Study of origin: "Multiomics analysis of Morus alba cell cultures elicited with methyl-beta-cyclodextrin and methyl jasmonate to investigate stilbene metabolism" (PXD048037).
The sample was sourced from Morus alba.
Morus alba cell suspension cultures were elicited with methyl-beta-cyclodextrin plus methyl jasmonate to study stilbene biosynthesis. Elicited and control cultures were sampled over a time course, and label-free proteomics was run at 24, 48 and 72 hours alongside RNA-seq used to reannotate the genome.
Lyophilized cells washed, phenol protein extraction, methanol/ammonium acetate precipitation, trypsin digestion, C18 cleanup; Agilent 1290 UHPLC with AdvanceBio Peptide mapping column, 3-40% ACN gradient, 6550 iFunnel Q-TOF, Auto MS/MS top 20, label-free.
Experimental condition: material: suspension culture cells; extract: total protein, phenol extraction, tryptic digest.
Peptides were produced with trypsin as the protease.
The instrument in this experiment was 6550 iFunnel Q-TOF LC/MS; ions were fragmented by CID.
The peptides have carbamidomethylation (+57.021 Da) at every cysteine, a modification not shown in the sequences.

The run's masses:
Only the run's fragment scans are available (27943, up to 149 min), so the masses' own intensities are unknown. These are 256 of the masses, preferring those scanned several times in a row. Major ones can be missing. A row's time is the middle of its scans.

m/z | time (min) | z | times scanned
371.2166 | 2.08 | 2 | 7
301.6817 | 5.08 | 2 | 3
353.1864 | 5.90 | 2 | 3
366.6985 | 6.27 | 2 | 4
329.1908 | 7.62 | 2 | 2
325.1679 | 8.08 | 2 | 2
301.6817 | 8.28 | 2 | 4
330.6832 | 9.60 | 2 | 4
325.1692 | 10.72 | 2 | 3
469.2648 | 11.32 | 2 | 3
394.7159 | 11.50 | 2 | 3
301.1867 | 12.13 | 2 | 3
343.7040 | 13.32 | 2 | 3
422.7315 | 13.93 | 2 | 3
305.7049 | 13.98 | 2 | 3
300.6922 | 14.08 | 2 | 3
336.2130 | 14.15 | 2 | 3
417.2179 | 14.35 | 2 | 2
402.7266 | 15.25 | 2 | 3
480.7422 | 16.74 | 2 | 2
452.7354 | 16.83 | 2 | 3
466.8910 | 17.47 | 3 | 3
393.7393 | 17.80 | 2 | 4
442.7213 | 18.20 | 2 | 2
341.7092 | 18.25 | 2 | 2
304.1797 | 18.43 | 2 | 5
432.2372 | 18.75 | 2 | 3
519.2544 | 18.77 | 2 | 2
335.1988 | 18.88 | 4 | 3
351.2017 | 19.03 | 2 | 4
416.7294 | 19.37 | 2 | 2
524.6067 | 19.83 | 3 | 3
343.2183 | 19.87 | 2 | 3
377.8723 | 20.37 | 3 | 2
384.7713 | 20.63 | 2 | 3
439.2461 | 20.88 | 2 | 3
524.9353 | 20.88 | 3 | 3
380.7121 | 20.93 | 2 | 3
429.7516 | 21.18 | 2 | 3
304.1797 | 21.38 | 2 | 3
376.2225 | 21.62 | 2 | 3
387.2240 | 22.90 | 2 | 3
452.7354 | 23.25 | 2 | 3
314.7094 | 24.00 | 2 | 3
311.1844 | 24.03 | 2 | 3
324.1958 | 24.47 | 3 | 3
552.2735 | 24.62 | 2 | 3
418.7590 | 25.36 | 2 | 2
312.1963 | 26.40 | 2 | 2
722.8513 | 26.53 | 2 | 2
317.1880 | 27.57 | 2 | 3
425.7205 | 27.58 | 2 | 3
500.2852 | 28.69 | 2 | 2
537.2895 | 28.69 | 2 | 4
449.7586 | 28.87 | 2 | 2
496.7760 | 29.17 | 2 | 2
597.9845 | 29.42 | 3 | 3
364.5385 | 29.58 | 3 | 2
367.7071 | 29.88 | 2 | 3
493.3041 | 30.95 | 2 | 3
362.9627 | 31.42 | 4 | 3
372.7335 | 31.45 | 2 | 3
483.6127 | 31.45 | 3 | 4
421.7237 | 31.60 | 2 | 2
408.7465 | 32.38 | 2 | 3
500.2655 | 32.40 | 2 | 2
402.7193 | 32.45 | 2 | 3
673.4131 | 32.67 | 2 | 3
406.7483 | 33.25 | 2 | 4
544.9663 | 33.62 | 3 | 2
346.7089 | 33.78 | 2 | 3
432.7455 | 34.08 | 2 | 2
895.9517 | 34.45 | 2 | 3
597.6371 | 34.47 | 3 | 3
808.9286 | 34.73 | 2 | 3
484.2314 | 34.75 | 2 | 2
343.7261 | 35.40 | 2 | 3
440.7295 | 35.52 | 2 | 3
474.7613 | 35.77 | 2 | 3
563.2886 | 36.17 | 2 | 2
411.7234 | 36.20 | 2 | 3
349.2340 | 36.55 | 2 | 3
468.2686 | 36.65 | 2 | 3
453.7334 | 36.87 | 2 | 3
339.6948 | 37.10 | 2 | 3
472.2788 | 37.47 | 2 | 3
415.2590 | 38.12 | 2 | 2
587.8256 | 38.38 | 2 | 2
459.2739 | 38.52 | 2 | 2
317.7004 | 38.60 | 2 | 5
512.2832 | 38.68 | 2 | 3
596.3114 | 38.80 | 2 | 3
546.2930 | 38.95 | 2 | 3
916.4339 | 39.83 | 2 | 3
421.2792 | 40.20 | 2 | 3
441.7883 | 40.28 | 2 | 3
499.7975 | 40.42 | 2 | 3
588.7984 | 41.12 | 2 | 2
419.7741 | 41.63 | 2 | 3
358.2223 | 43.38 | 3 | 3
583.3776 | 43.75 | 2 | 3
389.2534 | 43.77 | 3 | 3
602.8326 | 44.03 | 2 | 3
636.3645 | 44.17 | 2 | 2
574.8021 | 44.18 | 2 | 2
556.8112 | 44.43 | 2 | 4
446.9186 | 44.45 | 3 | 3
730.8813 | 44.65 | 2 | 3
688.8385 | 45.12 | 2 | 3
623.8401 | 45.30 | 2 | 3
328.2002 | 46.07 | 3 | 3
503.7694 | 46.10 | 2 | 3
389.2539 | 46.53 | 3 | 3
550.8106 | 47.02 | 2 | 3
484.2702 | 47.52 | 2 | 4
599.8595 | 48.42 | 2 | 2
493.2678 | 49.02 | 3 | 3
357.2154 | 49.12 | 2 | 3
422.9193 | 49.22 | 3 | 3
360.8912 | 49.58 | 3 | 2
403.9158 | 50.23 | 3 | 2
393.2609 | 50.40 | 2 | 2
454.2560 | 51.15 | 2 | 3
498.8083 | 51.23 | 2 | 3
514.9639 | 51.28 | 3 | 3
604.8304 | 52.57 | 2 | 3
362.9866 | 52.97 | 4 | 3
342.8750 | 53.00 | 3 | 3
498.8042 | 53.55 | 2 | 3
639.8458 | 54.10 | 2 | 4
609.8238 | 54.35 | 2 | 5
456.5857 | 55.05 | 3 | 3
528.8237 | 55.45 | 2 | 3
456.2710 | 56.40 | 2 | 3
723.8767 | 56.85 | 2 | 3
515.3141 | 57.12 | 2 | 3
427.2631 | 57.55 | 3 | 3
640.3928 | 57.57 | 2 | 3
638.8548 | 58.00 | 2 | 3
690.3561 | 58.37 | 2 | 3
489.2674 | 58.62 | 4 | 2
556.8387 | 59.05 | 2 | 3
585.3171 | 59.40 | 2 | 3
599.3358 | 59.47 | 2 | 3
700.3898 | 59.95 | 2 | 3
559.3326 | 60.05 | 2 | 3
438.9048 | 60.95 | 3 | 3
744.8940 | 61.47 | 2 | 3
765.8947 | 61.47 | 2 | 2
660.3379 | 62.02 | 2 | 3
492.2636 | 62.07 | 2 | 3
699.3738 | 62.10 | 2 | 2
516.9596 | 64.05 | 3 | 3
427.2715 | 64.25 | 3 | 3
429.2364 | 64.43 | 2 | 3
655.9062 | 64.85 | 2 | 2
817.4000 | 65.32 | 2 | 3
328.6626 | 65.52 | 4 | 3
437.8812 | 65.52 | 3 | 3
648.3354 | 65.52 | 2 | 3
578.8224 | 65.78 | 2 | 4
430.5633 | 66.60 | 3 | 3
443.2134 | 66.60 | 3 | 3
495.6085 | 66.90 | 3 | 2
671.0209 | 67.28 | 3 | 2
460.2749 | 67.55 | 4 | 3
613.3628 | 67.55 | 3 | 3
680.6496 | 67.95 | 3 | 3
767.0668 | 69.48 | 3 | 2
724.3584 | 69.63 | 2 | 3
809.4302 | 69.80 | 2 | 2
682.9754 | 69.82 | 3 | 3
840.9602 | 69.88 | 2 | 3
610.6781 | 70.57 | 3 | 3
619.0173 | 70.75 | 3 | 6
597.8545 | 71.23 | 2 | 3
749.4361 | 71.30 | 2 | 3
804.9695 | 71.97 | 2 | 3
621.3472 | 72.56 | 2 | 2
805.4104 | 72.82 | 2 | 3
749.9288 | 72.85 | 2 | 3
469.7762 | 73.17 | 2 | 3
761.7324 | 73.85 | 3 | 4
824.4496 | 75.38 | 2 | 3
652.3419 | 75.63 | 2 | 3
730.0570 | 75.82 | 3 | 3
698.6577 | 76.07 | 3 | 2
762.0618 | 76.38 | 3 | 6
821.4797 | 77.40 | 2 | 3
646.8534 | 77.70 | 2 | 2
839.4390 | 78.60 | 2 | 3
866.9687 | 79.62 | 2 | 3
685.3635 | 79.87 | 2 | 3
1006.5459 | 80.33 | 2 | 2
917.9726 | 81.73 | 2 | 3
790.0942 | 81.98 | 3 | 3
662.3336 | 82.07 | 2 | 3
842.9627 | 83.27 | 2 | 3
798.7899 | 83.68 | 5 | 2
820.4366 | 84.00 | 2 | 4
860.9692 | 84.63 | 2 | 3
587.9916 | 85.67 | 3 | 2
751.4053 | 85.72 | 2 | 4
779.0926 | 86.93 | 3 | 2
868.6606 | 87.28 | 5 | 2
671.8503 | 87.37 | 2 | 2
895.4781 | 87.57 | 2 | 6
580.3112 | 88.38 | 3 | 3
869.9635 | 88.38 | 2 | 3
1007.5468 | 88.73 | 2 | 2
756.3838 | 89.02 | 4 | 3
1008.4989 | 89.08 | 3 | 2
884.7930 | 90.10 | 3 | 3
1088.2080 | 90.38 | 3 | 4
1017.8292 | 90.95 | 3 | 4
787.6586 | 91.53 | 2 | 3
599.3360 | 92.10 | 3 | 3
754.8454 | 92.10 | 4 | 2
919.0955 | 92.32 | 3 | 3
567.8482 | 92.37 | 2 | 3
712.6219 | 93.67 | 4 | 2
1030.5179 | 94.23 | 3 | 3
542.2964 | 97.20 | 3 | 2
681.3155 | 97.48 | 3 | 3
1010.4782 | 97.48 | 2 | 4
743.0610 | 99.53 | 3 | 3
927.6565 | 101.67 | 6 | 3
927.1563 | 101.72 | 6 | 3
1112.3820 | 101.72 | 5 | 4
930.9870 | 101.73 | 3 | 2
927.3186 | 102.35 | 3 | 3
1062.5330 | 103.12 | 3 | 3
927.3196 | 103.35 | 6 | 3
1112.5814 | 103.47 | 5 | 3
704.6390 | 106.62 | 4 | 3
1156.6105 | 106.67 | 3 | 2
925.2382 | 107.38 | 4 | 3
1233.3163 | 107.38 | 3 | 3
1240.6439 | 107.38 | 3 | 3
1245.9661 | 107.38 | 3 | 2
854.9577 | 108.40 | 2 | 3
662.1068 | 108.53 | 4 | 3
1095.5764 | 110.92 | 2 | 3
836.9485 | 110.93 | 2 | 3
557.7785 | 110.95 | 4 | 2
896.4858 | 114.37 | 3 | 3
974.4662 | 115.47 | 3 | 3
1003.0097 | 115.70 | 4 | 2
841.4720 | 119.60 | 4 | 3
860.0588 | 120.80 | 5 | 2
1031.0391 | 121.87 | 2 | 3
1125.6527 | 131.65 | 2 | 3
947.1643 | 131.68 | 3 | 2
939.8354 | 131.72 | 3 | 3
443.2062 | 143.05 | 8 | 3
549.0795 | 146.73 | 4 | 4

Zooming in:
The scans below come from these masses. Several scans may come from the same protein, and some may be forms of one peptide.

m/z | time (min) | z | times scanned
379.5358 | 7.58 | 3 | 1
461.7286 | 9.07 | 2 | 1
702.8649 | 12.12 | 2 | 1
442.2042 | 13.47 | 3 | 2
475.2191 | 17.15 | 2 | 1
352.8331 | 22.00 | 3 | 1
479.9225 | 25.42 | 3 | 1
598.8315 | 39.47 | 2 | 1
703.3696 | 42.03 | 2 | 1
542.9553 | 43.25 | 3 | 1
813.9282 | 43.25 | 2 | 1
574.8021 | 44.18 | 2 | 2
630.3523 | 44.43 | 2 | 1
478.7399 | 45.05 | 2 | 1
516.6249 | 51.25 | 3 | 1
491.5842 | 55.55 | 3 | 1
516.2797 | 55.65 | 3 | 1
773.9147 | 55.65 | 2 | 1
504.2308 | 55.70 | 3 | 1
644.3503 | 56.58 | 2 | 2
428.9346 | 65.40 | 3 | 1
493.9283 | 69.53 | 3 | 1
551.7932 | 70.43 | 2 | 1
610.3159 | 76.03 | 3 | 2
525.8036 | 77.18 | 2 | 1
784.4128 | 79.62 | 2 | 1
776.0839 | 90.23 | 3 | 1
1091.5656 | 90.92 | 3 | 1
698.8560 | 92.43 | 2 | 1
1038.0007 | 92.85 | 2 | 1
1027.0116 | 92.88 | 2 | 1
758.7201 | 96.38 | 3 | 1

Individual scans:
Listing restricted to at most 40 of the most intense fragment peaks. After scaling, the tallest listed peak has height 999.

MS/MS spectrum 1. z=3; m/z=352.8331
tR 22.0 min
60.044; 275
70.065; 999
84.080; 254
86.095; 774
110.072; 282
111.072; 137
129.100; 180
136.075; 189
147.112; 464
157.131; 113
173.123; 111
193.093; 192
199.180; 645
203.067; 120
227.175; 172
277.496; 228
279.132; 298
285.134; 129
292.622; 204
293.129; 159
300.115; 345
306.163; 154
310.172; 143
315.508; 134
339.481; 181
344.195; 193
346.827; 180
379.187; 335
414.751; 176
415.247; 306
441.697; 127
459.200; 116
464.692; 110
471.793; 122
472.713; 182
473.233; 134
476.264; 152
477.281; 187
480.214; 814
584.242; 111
Proposed sequence: PSDFHYYK
Estimated probability: 95%
Peak assignments: imm S 60.044, imm P 70.065, imm K-17 84.080, imm H 110.072, y1-18 129.100, imm Y 136.075, y1 147.112, FH internal 285.134, b5^2 292.622, b3 300.115, y2 310.172, precursor-18^3 346.827, y5^2 379.187, y3 473.233, y7^2 480.214, b5 584.242

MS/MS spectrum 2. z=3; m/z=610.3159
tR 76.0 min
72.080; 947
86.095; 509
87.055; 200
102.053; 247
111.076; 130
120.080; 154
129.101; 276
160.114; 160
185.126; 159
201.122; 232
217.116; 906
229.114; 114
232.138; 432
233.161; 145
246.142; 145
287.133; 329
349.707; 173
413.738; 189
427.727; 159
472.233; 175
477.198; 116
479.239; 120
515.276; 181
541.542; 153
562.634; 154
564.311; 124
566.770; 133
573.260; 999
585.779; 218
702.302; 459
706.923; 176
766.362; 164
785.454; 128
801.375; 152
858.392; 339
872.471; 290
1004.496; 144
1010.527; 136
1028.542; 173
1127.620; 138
Proposed sequence: DLKDILSSVGVEPDEGR
Estimated probability: 99%
Peak assignments: imm V 72.080, imm L/I 86.095, imm E 102.053, a2 201.122, b2 229.114, y2 232.138, y5^2 287.133, b6^2 349.707, b8-18^2 427.727, b4 472.233, y9^2 479.239, b11^2 564.311, y5 573.260, y6 702.302, b7 785.454, y7 801.375, y8 858.392, b8 872.471, b10-18 1010.527, b10 1028.542, b11 1127.620

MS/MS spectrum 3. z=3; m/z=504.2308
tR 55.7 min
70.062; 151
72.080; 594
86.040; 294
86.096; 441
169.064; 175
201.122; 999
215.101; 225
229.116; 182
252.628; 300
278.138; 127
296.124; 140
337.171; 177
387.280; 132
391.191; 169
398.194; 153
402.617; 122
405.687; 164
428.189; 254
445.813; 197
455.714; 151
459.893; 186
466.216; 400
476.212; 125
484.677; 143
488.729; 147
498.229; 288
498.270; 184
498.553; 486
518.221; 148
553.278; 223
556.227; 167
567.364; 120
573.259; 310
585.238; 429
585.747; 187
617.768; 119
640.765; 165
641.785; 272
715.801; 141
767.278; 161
Proposed sequence: unassigned

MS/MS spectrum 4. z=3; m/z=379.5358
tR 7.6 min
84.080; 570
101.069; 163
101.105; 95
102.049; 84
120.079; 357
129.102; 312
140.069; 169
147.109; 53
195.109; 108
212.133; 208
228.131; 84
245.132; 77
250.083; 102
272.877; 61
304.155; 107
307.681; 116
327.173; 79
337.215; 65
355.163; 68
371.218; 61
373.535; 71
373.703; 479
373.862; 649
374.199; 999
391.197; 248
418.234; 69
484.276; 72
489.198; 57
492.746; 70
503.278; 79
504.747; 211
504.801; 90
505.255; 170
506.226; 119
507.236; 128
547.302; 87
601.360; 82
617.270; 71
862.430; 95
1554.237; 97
Proposed sequence: KFDDKEVQK
Estimated probability: 98%
Peak assignments: imm K-17 84.080, imm Q 101.069, imm F 120.079, y1-18 129.102, y5-17^2 307.681, precursor-18^3 373.535, y6^2 373.703, precursor-17^3 373.862, b3 391.197, b4-17 489.198, y4 503.278, y8^2 504.747, b4 506.226, b7 862.430

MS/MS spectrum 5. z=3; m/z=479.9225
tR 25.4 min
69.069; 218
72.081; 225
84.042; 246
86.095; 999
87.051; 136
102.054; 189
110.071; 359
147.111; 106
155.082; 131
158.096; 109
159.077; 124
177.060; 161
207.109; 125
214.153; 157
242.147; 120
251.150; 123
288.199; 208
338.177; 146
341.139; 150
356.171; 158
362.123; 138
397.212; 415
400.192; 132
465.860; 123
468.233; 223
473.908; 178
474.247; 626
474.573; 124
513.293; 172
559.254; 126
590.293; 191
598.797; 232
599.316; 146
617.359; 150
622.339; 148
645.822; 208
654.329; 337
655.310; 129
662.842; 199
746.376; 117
Proposed sequence: IQEHLAESNQLR
Estimated probability: 90%
Peak assignments: imm E-18 84.042, imm L/I 86.095, imm E 102.054, imm H 110.071, a2 214.153, b2 242.147, y2 288.199, b6-17^2 338.177, precursor-18^3 473.908, y10^2 598.797, y5-18 599.316, y6 746.376

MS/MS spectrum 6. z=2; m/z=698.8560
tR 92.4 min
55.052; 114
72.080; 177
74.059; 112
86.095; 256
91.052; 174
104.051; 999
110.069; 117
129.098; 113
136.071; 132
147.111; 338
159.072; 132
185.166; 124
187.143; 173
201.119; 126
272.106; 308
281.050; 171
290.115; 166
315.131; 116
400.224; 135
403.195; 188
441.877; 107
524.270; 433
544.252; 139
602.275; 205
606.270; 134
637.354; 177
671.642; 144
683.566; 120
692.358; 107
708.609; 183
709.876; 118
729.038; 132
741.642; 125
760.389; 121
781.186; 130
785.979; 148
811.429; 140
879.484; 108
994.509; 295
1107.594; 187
Proposed sequence: ASMLDEIIDYVK
Estimated probability: 99%
Peak assignments: imm V 72.080, imm L/I 86.095, imm M 104.051, y1 147.111, b3-18 272.106, b3 290.115, b4 403.195, y4 524.270, y5 637.354, y7 879.484, y8 994.509, y9 1107.594

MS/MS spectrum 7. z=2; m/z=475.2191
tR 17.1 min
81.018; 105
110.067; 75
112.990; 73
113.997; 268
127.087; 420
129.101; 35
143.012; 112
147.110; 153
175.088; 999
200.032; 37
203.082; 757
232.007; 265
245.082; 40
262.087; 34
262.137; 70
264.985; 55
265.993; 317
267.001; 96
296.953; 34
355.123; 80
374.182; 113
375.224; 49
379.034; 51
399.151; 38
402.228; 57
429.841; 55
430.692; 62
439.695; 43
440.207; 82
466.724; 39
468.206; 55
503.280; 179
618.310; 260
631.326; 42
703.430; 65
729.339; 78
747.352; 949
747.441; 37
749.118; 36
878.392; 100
Proposed sequence: AMEDAGLDK
Estimated probability: 99%
Peak assignments: y1-18 129.101, y1 147.110, a2 175.088, b2 203.082, y2 262.137, y7^2 374.182, y3 375.224, y8-18^2 430.692, y8^2 439.695, y5 503.280, y6 618.310, y7-18 729.339, y7 747.352, y8 878.392

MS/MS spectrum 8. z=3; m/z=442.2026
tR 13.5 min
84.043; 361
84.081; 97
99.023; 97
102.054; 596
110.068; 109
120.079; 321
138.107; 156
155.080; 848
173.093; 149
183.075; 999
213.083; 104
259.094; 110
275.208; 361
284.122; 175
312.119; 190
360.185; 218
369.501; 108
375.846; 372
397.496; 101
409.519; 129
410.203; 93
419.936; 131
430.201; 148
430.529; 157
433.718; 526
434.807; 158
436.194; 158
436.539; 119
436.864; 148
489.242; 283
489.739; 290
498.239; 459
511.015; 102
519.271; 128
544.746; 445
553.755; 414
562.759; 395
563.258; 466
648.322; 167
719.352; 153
Proposed sequence: EAEEFAEEDKK
Estimated probability: 99%
Peak assignments: imm K-17 84.081, a1 102.054, imm F 120.079, y2^2 138.107, a2 173.093, b2-18 183.075, EE internal 259.094, y2 275.208, b3-18 312.119, y6^2 360.185, y7^2 433.718, precursor-18^3 436.194, y8-18^2 489.242, y8^2 498.239, y4 519.271, y9-18^2 553.755, y9^2 562.759, y9^2+i 563.258, y5 648.322, y6 719.352

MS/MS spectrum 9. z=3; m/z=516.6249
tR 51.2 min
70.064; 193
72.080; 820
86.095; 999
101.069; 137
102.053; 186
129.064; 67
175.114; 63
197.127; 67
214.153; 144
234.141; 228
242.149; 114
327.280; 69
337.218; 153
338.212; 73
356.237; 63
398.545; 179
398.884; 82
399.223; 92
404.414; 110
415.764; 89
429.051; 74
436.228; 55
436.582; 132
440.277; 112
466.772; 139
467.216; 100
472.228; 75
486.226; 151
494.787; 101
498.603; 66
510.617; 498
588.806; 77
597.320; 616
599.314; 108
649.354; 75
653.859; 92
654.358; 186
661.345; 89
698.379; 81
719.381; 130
Proposed sequence: QLLPNGNIVLHDSK
Estimated probability: 85%
Peak assignments: imm P 70.064, imm V 72.080, imm L/I 86.095, a2 214.153, y2 234.141, b2 242.149, b3-18 337.218, b3-17 338.212, y11^3 398.545, y4 486.226, precursor-18^3 510.617, y11-17^2 588.806, y11^2 597.320, y5 599.314, b12-17^2 649.354, y12^2 653.859, y6 698.379, b7-18 719.381

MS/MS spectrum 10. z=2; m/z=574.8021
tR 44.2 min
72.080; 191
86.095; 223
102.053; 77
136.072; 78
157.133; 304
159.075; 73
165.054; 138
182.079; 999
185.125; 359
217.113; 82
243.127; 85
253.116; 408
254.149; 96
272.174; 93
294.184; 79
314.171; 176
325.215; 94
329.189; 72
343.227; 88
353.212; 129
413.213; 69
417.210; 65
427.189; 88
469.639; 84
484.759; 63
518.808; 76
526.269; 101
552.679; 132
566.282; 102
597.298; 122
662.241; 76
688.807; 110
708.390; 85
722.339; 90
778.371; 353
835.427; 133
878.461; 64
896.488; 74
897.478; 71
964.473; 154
Proposed sequence: LASVPSGGGAVAY
Estimated probability: 75%
Peak assignments: imm V 72.080, imm L/I 86.095, imm Y 136.072, a2 157.133, AS internal 159.075, y1 182.079, b2 185.125, y2 253.116, b3-18 254.149, b4-18 353.212, PSGGGA internal 427.189, precursor-17^2 566.282, y9 778.371, b11-18 878.461, b11 896.488, y11 964.473

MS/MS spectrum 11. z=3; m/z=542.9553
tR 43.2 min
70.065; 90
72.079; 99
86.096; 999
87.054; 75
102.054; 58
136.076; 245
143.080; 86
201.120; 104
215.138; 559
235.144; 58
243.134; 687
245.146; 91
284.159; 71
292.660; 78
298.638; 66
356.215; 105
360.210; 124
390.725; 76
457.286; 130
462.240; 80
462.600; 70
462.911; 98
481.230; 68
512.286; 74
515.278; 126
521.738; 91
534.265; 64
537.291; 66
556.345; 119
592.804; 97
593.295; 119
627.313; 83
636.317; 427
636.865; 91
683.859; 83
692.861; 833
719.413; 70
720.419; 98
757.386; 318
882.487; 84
Proposed sequence: LELSTGGSYYVGRPK
Estimated probability: 99%
Peak assignments: imm P 70.065, imm V 72.079, imm L/I 86.096, imm E 102.054, imm Y 136.076, LS internal 201.120, a2 215.138, b2 243.134, b3 356.215, y6^2 360.210, y4 457.286, y13^3 462.240, y11^2 592.804, y12-18^2 627.313, y12^2 636.317, y13-18^2 683.859, y13^2 692.861, y6 719.413, y14^2 757.386, y7 882.487

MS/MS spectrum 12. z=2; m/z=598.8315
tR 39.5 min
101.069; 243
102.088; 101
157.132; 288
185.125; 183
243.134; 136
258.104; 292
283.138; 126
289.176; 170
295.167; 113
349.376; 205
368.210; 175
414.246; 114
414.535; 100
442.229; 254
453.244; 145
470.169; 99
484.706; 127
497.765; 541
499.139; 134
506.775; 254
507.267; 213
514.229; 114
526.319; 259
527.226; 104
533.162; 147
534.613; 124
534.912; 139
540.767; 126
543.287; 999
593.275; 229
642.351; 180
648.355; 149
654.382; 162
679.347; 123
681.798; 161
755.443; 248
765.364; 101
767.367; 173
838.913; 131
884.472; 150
Proposed sequence: ALQELVPNANK
Estimated probability: 90%
Peak assignments: a2 157.132, b2 185.125, EL internal 243.134, PNA internal 283.138, b4 442.229, y9-18^2 497.765, y9^2 506.775, y5 543.287, y6 642.351, b6 654.382, y7 755.443, y8 884.472

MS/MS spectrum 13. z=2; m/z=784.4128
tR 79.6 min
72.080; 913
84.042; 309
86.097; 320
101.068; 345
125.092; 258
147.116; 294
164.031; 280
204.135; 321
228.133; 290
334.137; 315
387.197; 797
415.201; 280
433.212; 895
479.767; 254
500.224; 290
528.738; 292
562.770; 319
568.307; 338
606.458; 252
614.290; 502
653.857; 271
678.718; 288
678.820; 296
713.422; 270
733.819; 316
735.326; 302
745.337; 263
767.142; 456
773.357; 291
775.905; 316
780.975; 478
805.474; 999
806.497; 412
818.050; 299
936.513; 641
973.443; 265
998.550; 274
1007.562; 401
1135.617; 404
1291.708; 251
Proposed sequence: EFGVQAMPTFVLTK
Estimated probability: 90%
Peak assignments: imm V 72.080, imm L/I 86.097, VQ internal 228.133, b3 334.137, b4-18 415.201, b4 433.212, y10^2 568.307, b6-18 614.290, b7-18 745.337, precursor-17^2 775.905, y7 805.474, y8 936.513, y9 1007.562, y10 1135.617, y12 1291.708

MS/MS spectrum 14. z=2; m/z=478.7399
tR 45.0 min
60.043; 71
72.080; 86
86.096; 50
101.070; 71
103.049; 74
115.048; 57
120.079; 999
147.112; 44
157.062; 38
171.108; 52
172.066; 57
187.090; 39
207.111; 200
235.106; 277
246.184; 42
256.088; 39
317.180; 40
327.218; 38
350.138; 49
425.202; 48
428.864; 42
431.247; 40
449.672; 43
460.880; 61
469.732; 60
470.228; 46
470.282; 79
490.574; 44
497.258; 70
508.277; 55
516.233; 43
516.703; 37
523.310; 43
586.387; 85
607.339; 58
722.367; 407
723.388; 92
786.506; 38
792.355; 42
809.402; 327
Proposed sequence: FSDVDFVK
Estimated probability: 99%
Peak assignments: imm S 60.043, imm V 72.080, imm F 120.079, y1 147.112, a2 207.111, b2 235.106, y2 246.184, b3 350.138, precursor-18^2 469.732, precursor-17^2 470.228, y4 508.277, y5 607.339, y6 722.367, b7-18 792.355, y7 809.402

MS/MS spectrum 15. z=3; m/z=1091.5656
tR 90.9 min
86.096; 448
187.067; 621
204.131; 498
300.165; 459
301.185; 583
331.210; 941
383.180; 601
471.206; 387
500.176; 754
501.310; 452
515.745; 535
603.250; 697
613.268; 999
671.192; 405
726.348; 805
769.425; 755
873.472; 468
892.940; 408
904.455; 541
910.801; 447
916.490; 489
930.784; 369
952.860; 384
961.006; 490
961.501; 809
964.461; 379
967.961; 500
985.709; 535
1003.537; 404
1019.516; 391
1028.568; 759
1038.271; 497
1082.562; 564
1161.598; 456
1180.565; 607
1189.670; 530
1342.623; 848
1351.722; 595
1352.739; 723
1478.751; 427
Proposed sequence: unassigned

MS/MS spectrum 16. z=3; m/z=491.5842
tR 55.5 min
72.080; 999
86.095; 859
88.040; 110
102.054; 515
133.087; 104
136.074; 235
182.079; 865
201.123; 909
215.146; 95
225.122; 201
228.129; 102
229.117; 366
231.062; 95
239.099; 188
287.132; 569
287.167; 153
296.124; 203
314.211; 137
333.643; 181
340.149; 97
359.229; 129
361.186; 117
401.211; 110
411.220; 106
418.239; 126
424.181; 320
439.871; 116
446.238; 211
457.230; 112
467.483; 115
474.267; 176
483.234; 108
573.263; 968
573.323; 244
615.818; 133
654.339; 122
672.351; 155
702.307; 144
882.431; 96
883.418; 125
Against scan 2, the neutral mass is about 356.20 Da lighter. The peaks in common include that scan's b2, y5, y5^2 and y6. Moved by the same mass: that scan's b10 to 672.351 (b7 here).
Proposed sequence: DILSSVGVEPDEGR
Estimated probability: 90%
Peak assignments: imm V 72.080, imm L/I 86.095, a1 88.040, imm E 102.054, a2 201.123, b2 229.117, y5^2 287.132, a3 314.211, y3 361.186, b4-18 411.220, y5 573.263, b7-18 654.339, b7 672.351, y6 702.307

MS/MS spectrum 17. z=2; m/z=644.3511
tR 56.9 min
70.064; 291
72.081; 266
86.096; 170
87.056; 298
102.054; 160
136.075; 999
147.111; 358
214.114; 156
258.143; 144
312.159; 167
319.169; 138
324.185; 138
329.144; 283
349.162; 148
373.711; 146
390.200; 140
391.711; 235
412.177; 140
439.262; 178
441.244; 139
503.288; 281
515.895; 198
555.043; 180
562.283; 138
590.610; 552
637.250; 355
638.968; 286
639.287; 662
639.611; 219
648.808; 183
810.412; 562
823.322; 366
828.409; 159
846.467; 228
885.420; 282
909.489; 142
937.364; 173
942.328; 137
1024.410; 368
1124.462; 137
Proposed sequence: no confident match

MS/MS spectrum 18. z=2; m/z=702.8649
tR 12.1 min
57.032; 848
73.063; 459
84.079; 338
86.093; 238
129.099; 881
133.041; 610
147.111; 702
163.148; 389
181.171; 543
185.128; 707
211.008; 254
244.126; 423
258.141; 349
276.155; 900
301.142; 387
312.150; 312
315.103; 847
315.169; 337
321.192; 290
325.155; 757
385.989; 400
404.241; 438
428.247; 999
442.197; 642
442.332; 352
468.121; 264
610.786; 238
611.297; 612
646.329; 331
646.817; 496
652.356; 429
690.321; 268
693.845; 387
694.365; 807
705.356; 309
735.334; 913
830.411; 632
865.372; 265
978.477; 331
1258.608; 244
Proposed sequence: LADKLESDEKEK
Estimated probability: 90%
Peak assignments: y1 147.111, b2 185.128, y2-18 258.141, y2 276.155, y3 404.241, b4 428.247, y11^2 646.329, b6-18 652.356, precursor-18^2 693.845, precursor-17^2 694.365, y6 735.334, b11 1258.608

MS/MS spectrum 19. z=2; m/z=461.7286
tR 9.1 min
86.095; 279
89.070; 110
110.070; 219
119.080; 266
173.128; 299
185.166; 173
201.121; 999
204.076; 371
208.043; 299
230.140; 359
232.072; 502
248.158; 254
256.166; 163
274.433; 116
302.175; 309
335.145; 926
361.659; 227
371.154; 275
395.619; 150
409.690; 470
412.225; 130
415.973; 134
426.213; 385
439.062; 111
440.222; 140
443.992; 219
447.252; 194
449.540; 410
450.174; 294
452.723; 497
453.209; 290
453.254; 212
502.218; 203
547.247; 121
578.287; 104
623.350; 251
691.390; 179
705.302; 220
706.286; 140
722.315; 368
Proposed sequence: SLTK[Carbamyl]DCR
Estimated probability: 80%
Peak assignments: imm L/I 86.095, a2 173.128, b2 201.121, b3 302.175, y2 335.145, y5^2 361.659, y6-17^2 409.690, y3 450.174, precursor-18^2 452.723, precursor-17^2 453.209, y5-17 705.302, y5 722.315

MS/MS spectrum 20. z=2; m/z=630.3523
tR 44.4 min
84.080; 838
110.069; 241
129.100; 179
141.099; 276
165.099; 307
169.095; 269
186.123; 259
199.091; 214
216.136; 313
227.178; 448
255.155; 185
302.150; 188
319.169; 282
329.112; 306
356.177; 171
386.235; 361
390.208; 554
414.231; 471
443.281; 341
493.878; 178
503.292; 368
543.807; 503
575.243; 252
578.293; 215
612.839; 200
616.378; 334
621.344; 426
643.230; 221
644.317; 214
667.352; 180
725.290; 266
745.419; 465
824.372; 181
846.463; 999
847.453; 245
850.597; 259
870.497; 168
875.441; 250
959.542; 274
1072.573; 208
Proposed sequence: GKDITELIASGR
Estimated probability: 99%
Peak assignments: imm K-17 84.080, b2-17 169.095, b2 186.123, y3-17 302.150, y3 319.169, a4 386.235, y4 390.208, b4 414.231, y5 503.292, y6 616.378, precursor-18^2 621.344, b6 644.317, y7 745.419, y8 846.463, b8 870.497, y9 959.542

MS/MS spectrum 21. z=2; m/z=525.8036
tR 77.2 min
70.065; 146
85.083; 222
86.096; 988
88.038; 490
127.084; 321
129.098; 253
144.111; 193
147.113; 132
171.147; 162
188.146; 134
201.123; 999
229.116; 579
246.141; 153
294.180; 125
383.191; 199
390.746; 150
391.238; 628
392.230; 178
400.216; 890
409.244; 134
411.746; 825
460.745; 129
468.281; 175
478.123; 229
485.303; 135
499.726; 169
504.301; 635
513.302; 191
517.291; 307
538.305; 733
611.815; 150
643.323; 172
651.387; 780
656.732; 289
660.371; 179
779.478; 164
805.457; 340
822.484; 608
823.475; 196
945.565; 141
Proposed sequence: DIK[Carbamyl]LFPFK
Estimated probability: 90%
Peak assignments: imm P 70.065, imm L/I 86.096, a1 88.038, y1 147.113, a2 201.123, b2 229.116, y2 294.180, b3-17 383.191, y3 391.238, b3 400.216, y6^2 411.746, y7^2 468.281, b4 513.302, precursor-17^2 517.291, y4 538.305, y5 651.387, b5 660.371, y6-17 805.457, y6 822.484

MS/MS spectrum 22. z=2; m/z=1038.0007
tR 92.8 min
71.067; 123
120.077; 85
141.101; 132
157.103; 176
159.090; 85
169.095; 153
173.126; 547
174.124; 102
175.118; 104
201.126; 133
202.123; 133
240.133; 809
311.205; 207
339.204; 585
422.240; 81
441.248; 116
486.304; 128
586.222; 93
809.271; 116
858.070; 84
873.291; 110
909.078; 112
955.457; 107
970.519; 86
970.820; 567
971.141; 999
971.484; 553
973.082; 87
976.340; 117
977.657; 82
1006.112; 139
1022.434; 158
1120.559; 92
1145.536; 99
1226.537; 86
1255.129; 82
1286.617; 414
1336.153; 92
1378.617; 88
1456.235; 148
Proposed sequence: not identified

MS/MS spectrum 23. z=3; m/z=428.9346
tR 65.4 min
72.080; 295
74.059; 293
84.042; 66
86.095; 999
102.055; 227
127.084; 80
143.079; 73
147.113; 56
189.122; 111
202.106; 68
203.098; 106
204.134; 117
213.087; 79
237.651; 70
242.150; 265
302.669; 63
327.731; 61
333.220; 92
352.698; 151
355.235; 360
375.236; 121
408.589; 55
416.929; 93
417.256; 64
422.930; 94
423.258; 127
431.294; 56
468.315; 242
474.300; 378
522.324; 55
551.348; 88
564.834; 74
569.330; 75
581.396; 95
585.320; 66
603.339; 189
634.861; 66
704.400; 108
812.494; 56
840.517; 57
Proposed sequence: IQLLLTEVK[Carbamyl]GK
Estimated probability: 85%
Not ruled out: IQLLLTEVKGK[Carbamyl] [5%]
The fragments leave the site open.
Peak assignments for the first candidate: imm V 72.080, y1^2 74.059, imm L/I 86.095, imm E 102.055, y1 147.113, y2 204.134, y4^2 237.651, b2 242.150, y6^2 352.698, b3 355.235, y3 375.236, precursor-18^3 422.930, precursor-17^3 423.258, b4 468.315, y4 474.300, y9^2 522.324, b5 581.396, y5 603.339, y6 704.400

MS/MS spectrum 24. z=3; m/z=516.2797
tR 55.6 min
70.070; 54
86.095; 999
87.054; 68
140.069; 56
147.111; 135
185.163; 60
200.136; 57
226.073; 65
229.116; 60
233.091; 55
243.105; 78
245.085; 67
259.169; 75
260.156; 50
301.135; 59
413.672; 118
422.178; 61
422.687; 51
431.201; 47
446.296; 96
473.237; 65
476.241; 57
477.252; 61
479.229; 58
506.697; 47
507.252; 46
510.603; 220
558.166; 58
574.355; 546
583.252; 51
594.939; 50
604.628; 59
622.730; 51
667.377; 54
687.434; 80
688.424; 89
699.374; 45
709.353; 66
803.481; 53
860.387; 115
Proposed sequence: IENFNQNIGALSVK
Estimated probability: 90%
Peak assignments: imm L/I 86.095, imm N 87.054, y1 147.111, y5^2 259.169, y4 446.296, precursor-17^3 510.603, y6 574.355, y7 687.434, b7 860.387

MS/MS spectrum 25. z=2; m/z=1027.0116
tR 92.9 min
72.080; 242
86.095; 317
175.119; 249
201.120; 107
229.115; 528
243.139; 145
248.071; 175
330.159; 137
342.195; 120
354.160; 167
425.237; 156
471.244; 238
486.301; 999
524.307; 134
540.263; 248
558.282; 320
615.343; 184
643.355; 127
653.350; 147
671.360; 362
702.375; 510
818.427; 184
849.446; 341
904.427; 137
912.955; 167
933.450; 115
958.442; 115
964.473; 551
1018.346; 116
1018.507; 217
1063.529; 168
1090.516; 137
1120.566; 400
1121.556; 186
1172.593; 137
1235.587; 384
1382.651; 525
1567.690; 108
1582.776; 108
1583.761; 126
Proposed sequence: VEIESLFDGVDFSEPLTR
Estimated probability: 99%
Peak assignments: imm V 72.080, imm L/I 86.095, y1 175.119, a2 201.120, b2 229.115, b4 471.244, y4 486.301, b5-18 540.263, b5 558.282, y5 615.343, b6-18 653.350, b6 671.360, y6 702.375, b7 818.427, y7 849.446, y16-17^2 904.427, y16^2 912.955, b8 933.450, y8 964.473, precursor-17^2 1018.507, y9 1063.529, y10 1120.566, y11 1235.587, y12 1382.651, b14 1567.690, y14 1582.776

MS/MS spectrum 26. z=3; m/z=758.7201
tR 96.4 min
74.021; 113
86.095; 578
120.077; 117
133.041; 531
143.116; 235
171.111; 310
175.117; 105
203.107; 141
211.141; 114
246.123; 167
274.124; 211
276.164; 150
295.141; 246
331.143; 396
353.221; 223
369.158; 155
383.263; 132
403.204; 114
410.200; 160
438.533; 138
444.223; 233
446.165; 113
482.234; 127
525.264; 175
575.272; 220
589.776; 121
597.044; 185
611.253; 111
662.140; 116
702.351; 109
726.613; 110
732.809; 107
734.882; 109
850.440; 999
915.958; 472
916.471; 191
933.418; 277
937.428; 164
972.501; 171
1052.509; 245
Proposed sequence: GLCLMPISLATAISTATCHTR
Estimated probability: 90%
Peak assignments: imm L/I 86.095, imm C(cam) 133.041, a2 143.116, b2 171.111, y1 175.117, PI internal 211.141, y2 276.164, b3 331.143, b4 444.223, b5 575.272, y16^2 850.440, y17^2 915.958, y8 933.418, y18^2 972.501, y19^2 1052.509

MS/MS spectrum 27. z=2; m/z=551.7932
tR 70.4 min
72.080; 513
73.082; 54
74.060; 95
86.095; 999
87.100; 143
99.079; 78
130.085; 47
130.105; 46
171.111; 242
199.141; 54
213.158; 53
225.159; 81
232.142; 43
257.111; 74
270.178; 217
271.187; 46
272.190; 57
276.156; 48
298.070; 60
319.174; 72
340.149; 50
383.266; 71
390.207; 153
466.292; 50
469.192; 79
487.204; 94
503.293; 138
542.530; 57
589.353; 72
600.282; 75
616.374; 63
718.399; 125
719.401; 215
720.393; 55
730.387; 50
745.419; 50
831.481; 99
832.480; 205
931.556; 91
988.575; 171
Compared with scan 20, this peptide measures about 157.12 Da lighter. Shared peaks include scan 20's y3, y4, y5, y6 and y7. Moved by the same mass: scan 20's b4 to 257.111 (b2 here), b6 to 487.204 (b4 here).
Proposed sequence: [Formyl]-DITELIASGR
Estimated probability: 85%
Peak assignments: imm T 74.060, imm L/I 86.095, imm L/I+i 87.100, y2 232.142, b2 257.111, y3 319.174, b3-18 340.149, y4 390.207, b4-18 469.192, b4 487.204, y5 503.293, b5 600.282, y6 616.374, y7 745.419

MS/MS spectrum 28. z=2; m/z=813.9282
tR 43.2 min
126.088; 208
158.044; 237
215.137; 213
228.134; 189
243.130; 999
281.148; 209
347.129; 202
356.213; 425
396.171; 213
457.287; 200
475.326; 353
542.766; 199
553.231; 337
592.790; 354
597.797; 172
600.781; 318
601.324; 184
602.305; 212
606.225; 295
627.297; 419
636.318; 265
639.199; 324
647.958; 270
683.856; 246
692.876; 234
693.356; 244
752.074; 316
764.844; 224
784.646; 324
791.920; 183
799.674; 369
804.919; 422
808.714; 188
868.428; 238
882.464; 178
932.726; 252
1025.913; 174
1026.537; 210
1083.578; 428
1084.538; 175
Same neutral mass as scan 11, at another charge and at about the same time. Shared peaks include scan 11's b2, b3, y4, y12^2 and y13^2.
Proposed sequence: LELSTGGSYYVGRPK
Estimated probability: 90%
Peak assignments: a2 215.137, b2 243.130, b3 356.213, y4 457.287, b6 601.324, y12^2 636.318, y13-18^2 683.856, y13^2 692.876, precursor-18^2 804.919, y9 1026.537, y10 1083.578

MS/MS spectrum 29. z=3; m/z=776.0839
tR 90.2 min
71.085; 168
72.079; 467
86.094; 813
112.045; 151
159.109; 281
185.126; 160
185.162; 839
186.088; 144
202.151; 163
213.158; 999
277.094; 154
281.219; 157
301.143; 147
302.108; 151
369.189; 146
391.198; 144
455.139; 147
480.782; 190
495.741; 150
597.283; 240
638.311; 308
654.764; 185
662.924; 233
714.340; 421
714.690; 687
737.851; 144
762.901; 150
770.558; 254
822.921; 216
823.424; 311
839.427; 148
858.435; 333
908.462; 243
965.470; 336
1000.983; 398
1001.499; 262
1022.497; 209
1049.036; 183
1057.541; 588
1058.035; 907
Proposed sequence: none found

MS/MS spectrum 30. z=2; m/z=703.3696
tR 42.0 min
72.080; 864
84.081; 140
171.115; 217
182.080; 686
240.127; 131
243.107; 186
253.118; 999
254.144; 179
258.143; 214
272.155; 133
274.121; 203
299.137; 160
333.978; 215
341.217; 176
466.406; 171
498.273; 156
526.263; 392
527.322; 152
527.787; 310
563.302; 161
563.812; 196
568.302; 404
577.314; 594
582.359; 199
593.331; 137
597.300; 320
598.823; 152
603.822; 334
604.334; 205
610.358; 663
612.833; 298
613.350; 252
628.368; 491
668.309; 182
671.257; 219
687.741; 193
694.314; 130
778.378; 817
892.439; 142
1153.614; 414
Proposed sequence: EKLASVPSGGGAVAY
Estimated probability: 75%
Peak assignments: imm V 72.080, imm K-17 84.081, y1 182.080, GGGA internal 243.107, y2 253.118, b2 258.143, PSGG internal 299.137, b12^2 527.787, b13-18^2 568.302, b13^2 577.314, b14-18^2 603.822, b6-18 610.358, b14^2 612.833, b6 628.368, y9 778.378, b13 1153.614

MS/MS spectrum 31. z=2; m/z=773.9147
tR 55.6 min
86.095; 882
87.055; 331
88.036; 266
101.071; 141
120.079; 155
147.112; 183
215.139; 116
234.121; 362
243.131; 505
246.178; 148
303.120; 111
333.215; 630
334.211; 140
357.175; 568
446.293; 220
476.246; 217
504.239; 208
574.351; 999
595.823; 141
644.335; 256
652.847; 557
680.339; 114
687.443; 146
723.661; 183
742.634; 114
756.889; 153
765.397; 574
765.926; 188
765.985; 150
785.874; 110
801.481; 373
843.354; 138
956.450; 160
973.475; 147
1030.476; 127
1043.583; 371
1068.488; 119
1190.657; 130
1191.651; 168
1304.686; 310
The same neutral mass as scan 24, in a different charge state and at about the same time. The peaks in common include that scan's y1, y4, y6 and y7.
Proposed sequence: IENFNQNIGALSVK
Estimated probability: 99%
Peak assignments: imm L/I 86.095, imm N 87.055, imm Q 101.071, imm F 120.079, y1 147.112, a2 215.139, b2 243.131, y2 246.178, y3 333.215, b3 357.175, y4 446.293, a4 476.246, b4 504.239, y6 574.351, y11^2 595.823, y12-17^2 644.335, y12^2 652.847, y7 687.443, precursor-17^2 765.397, y8 801.481, b7-17 843.354, b8-17 956.450, b8 973.475, b9 1030.476, y10 1043.583, y11 1190.657, y11+i 1191.651, y12 1304.686

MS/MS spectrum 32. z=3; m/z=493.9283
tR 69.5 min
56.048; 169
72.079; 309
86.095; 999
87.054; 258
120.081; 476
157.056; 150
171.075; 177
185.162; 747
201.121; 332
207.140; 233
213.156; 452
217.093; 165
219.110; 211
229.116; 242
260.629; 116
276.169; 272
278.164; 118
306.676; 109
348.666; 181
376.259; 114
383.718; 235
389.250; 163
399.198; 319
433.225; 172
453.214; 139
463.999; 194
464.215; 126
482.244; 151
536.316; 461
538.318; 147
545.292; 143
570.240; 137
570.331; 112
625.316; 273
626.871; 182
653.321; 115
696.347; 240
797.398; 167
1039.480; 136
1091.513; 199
Proposed sequence: VLDINGATCFLTR
Estimated probability: 99%
Peak assignments: imm V 72.079, imm L/I 86.095, imm N 87.054, imm F 120.081, a2 185.162, LD-28 internal 201.121, b2 213.156, LD internal 229.116, y2 276.169, y3 389.250, y6^2 399.198, y4 536.316, y5 696.347, y6 797.398, y9 1039.480, b10 1091.513

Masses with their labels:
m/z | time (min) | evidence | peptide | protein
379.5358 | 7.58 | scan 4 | KFDDKEVQK | Luminal-binding protein 5 (W9RWI9)
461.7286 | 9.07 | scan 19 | SLTK[Carbamyl]DCR (uncertain) | Luminal-binding protein 5 (W9RWI9), if the peptide is right
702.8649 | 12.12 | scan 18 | LADKLESDEKEK | Luminal-binding protein 5 (W9RWI9)
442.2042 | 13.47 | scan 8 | EAEEFAEEDKK | Luminal-binding protein 5 (W9RWI9)
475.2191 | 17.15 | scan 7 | AMEDAGLDK | Luminal-binding protein 5 (W9RWI9)
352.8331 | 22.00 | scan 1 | PSDFHYYK | Epidermis-specific secreted glycoprotein EP1 (W9S9U6)
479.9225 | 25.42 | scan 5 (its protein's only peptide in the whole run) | IQEHLAESNQLR | NAB domain-containing protein (W9SEL6) (rests on one peptide)
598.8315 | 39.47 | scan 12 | ALQELVPNANK | BHLH domain-containing protein (W9QTC8)
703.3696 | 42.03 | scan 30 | EKLASVPSGGGAVAY (uncertain) | 60S acidic ribosomal protein P2B (W9QTA2), if the peptide is right
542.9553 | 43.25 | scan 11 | LELSTGGSYYVGRPK | Epidermis-specific secreted glycoprotein EP1 (W9S9U6)
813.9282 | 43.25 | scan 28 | LELSTGGSYYVGRPK | Epidermis-specific secreted glycoprotein EP1 (W9S9U6)
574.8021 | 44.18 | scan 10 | LASVPSGGGAVAY (uncertain) | 60S acidic ribosomal protein P2B (W9QTA2), if the peptide is right
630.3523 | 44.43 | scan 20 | GKDITELIASGR | 60S acidic ribosomal protein P2B (W9QTA2)
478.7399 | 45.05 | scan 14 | FSDVDFVK | Thioredoxin H2-2 (W9QE25)
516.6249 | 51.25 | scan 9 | QLLPNGNIVLHDSK | Epidermis-specific secreted glycoprotein EP1 (W9S9U6)
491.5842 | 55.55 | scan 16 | DILSSVGVEPDEGR | 60S acidic ribosomal protein P2B (W9QTA2)
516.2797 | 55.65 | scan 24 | IENFNQNIGALSVK | a variant or close relative of NADP-dependent oxidoreductase domain-containing protein (W9RWG0)
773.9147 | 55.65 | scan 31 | IENFNQNIGALSVK | a variant or close relative of NADP-dependent oxidoreductase domain-containing protein (W9RWG0)
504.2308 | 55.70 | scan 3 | unassigned | -
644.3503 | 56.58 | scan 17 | unassigned | -
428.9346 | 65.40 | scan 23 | IQLLLTEVK[Carbamyl]GK (site uncertain) | 60S acidic ribosomal protein P2B (W9QTA2)
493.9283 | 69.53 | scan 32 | VLDINGATCFLTR | Aminomethyltransferase (W9RJW9)
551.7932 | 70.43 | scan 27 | [Formyl]-DITELIASGR | 60S acidic ribosomal protein P2B (W9QTA2)
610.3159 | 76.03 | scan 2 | DLKDILSSVGVEPDEGR | 60S acidic ribosomal protein P2B (W9QTA2)
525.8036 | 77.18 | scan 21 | DIK[Carbamyl]LFPFK | Luminal-binding protein 5 (W9RWI9)
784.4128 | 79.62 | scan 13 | EFGVQAMPTFVLTK | Thioredoxin H2-2 (W9QE25)
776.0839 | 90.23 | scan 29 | unassigned | -
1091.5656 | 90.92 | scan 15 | unassigned | -
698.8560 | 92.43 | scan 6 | ASMLDEIIDYVK | BHLH domain-containing protein (W9QTC8)
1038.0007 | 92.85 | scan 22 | unassigned | -
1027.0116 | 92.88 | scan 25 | VEIESLFDGVDFSEPLTR | Luminal-binding protein 5 (W9RWI9)
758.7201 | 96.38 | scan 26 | GLCLMPISLATAISTATCHTR | BHLH domain-containing protein (W9QTC8)

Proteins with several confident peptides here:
- Scans 1, 9, 11 and 28: 3 peptides of Epidermis-specific secreted glycoprotein EP1 (L484_018658, W9S9U6, Morus notabilis). These scans cover residues 140-153, 251-265 and 355-362 of its 431 residues.
- Scans 2, 16, 20, 23 and 27: 5 peptides of 60S acidic ribosomal protein P2B (L484_009000, W9QTA2, Morus notabilis). These scans cover residues 22-59 of its 116 residues. Scans 10 and 30 may belong here too.
- Scans 4, 7, 8, 18, 21 and 25: 6 peptides of Luminal-binding protein 5 (L484_007819, W9RWI9, Morus notabilis). These scans cover residues 109-125, 314-331, 352-360, 553-563 and 591-602 of its 667 residues. Scan 19 may belong here too.
- Scans 6, 12 and 26: 3 peptides of BHLH domain-containing protein (L484_002940, W9QTC8, Morus notabilis). These scans cover residues 296-306, 310-321 and 413-433 of its 489 residues.
- Scans 13 and 14: 2 peptides of Thioredoxin H2-2 (L484_001525, W9QE25, Morus notabilis). These scans cover residues 102-109 and 121-134 of its 159 residues.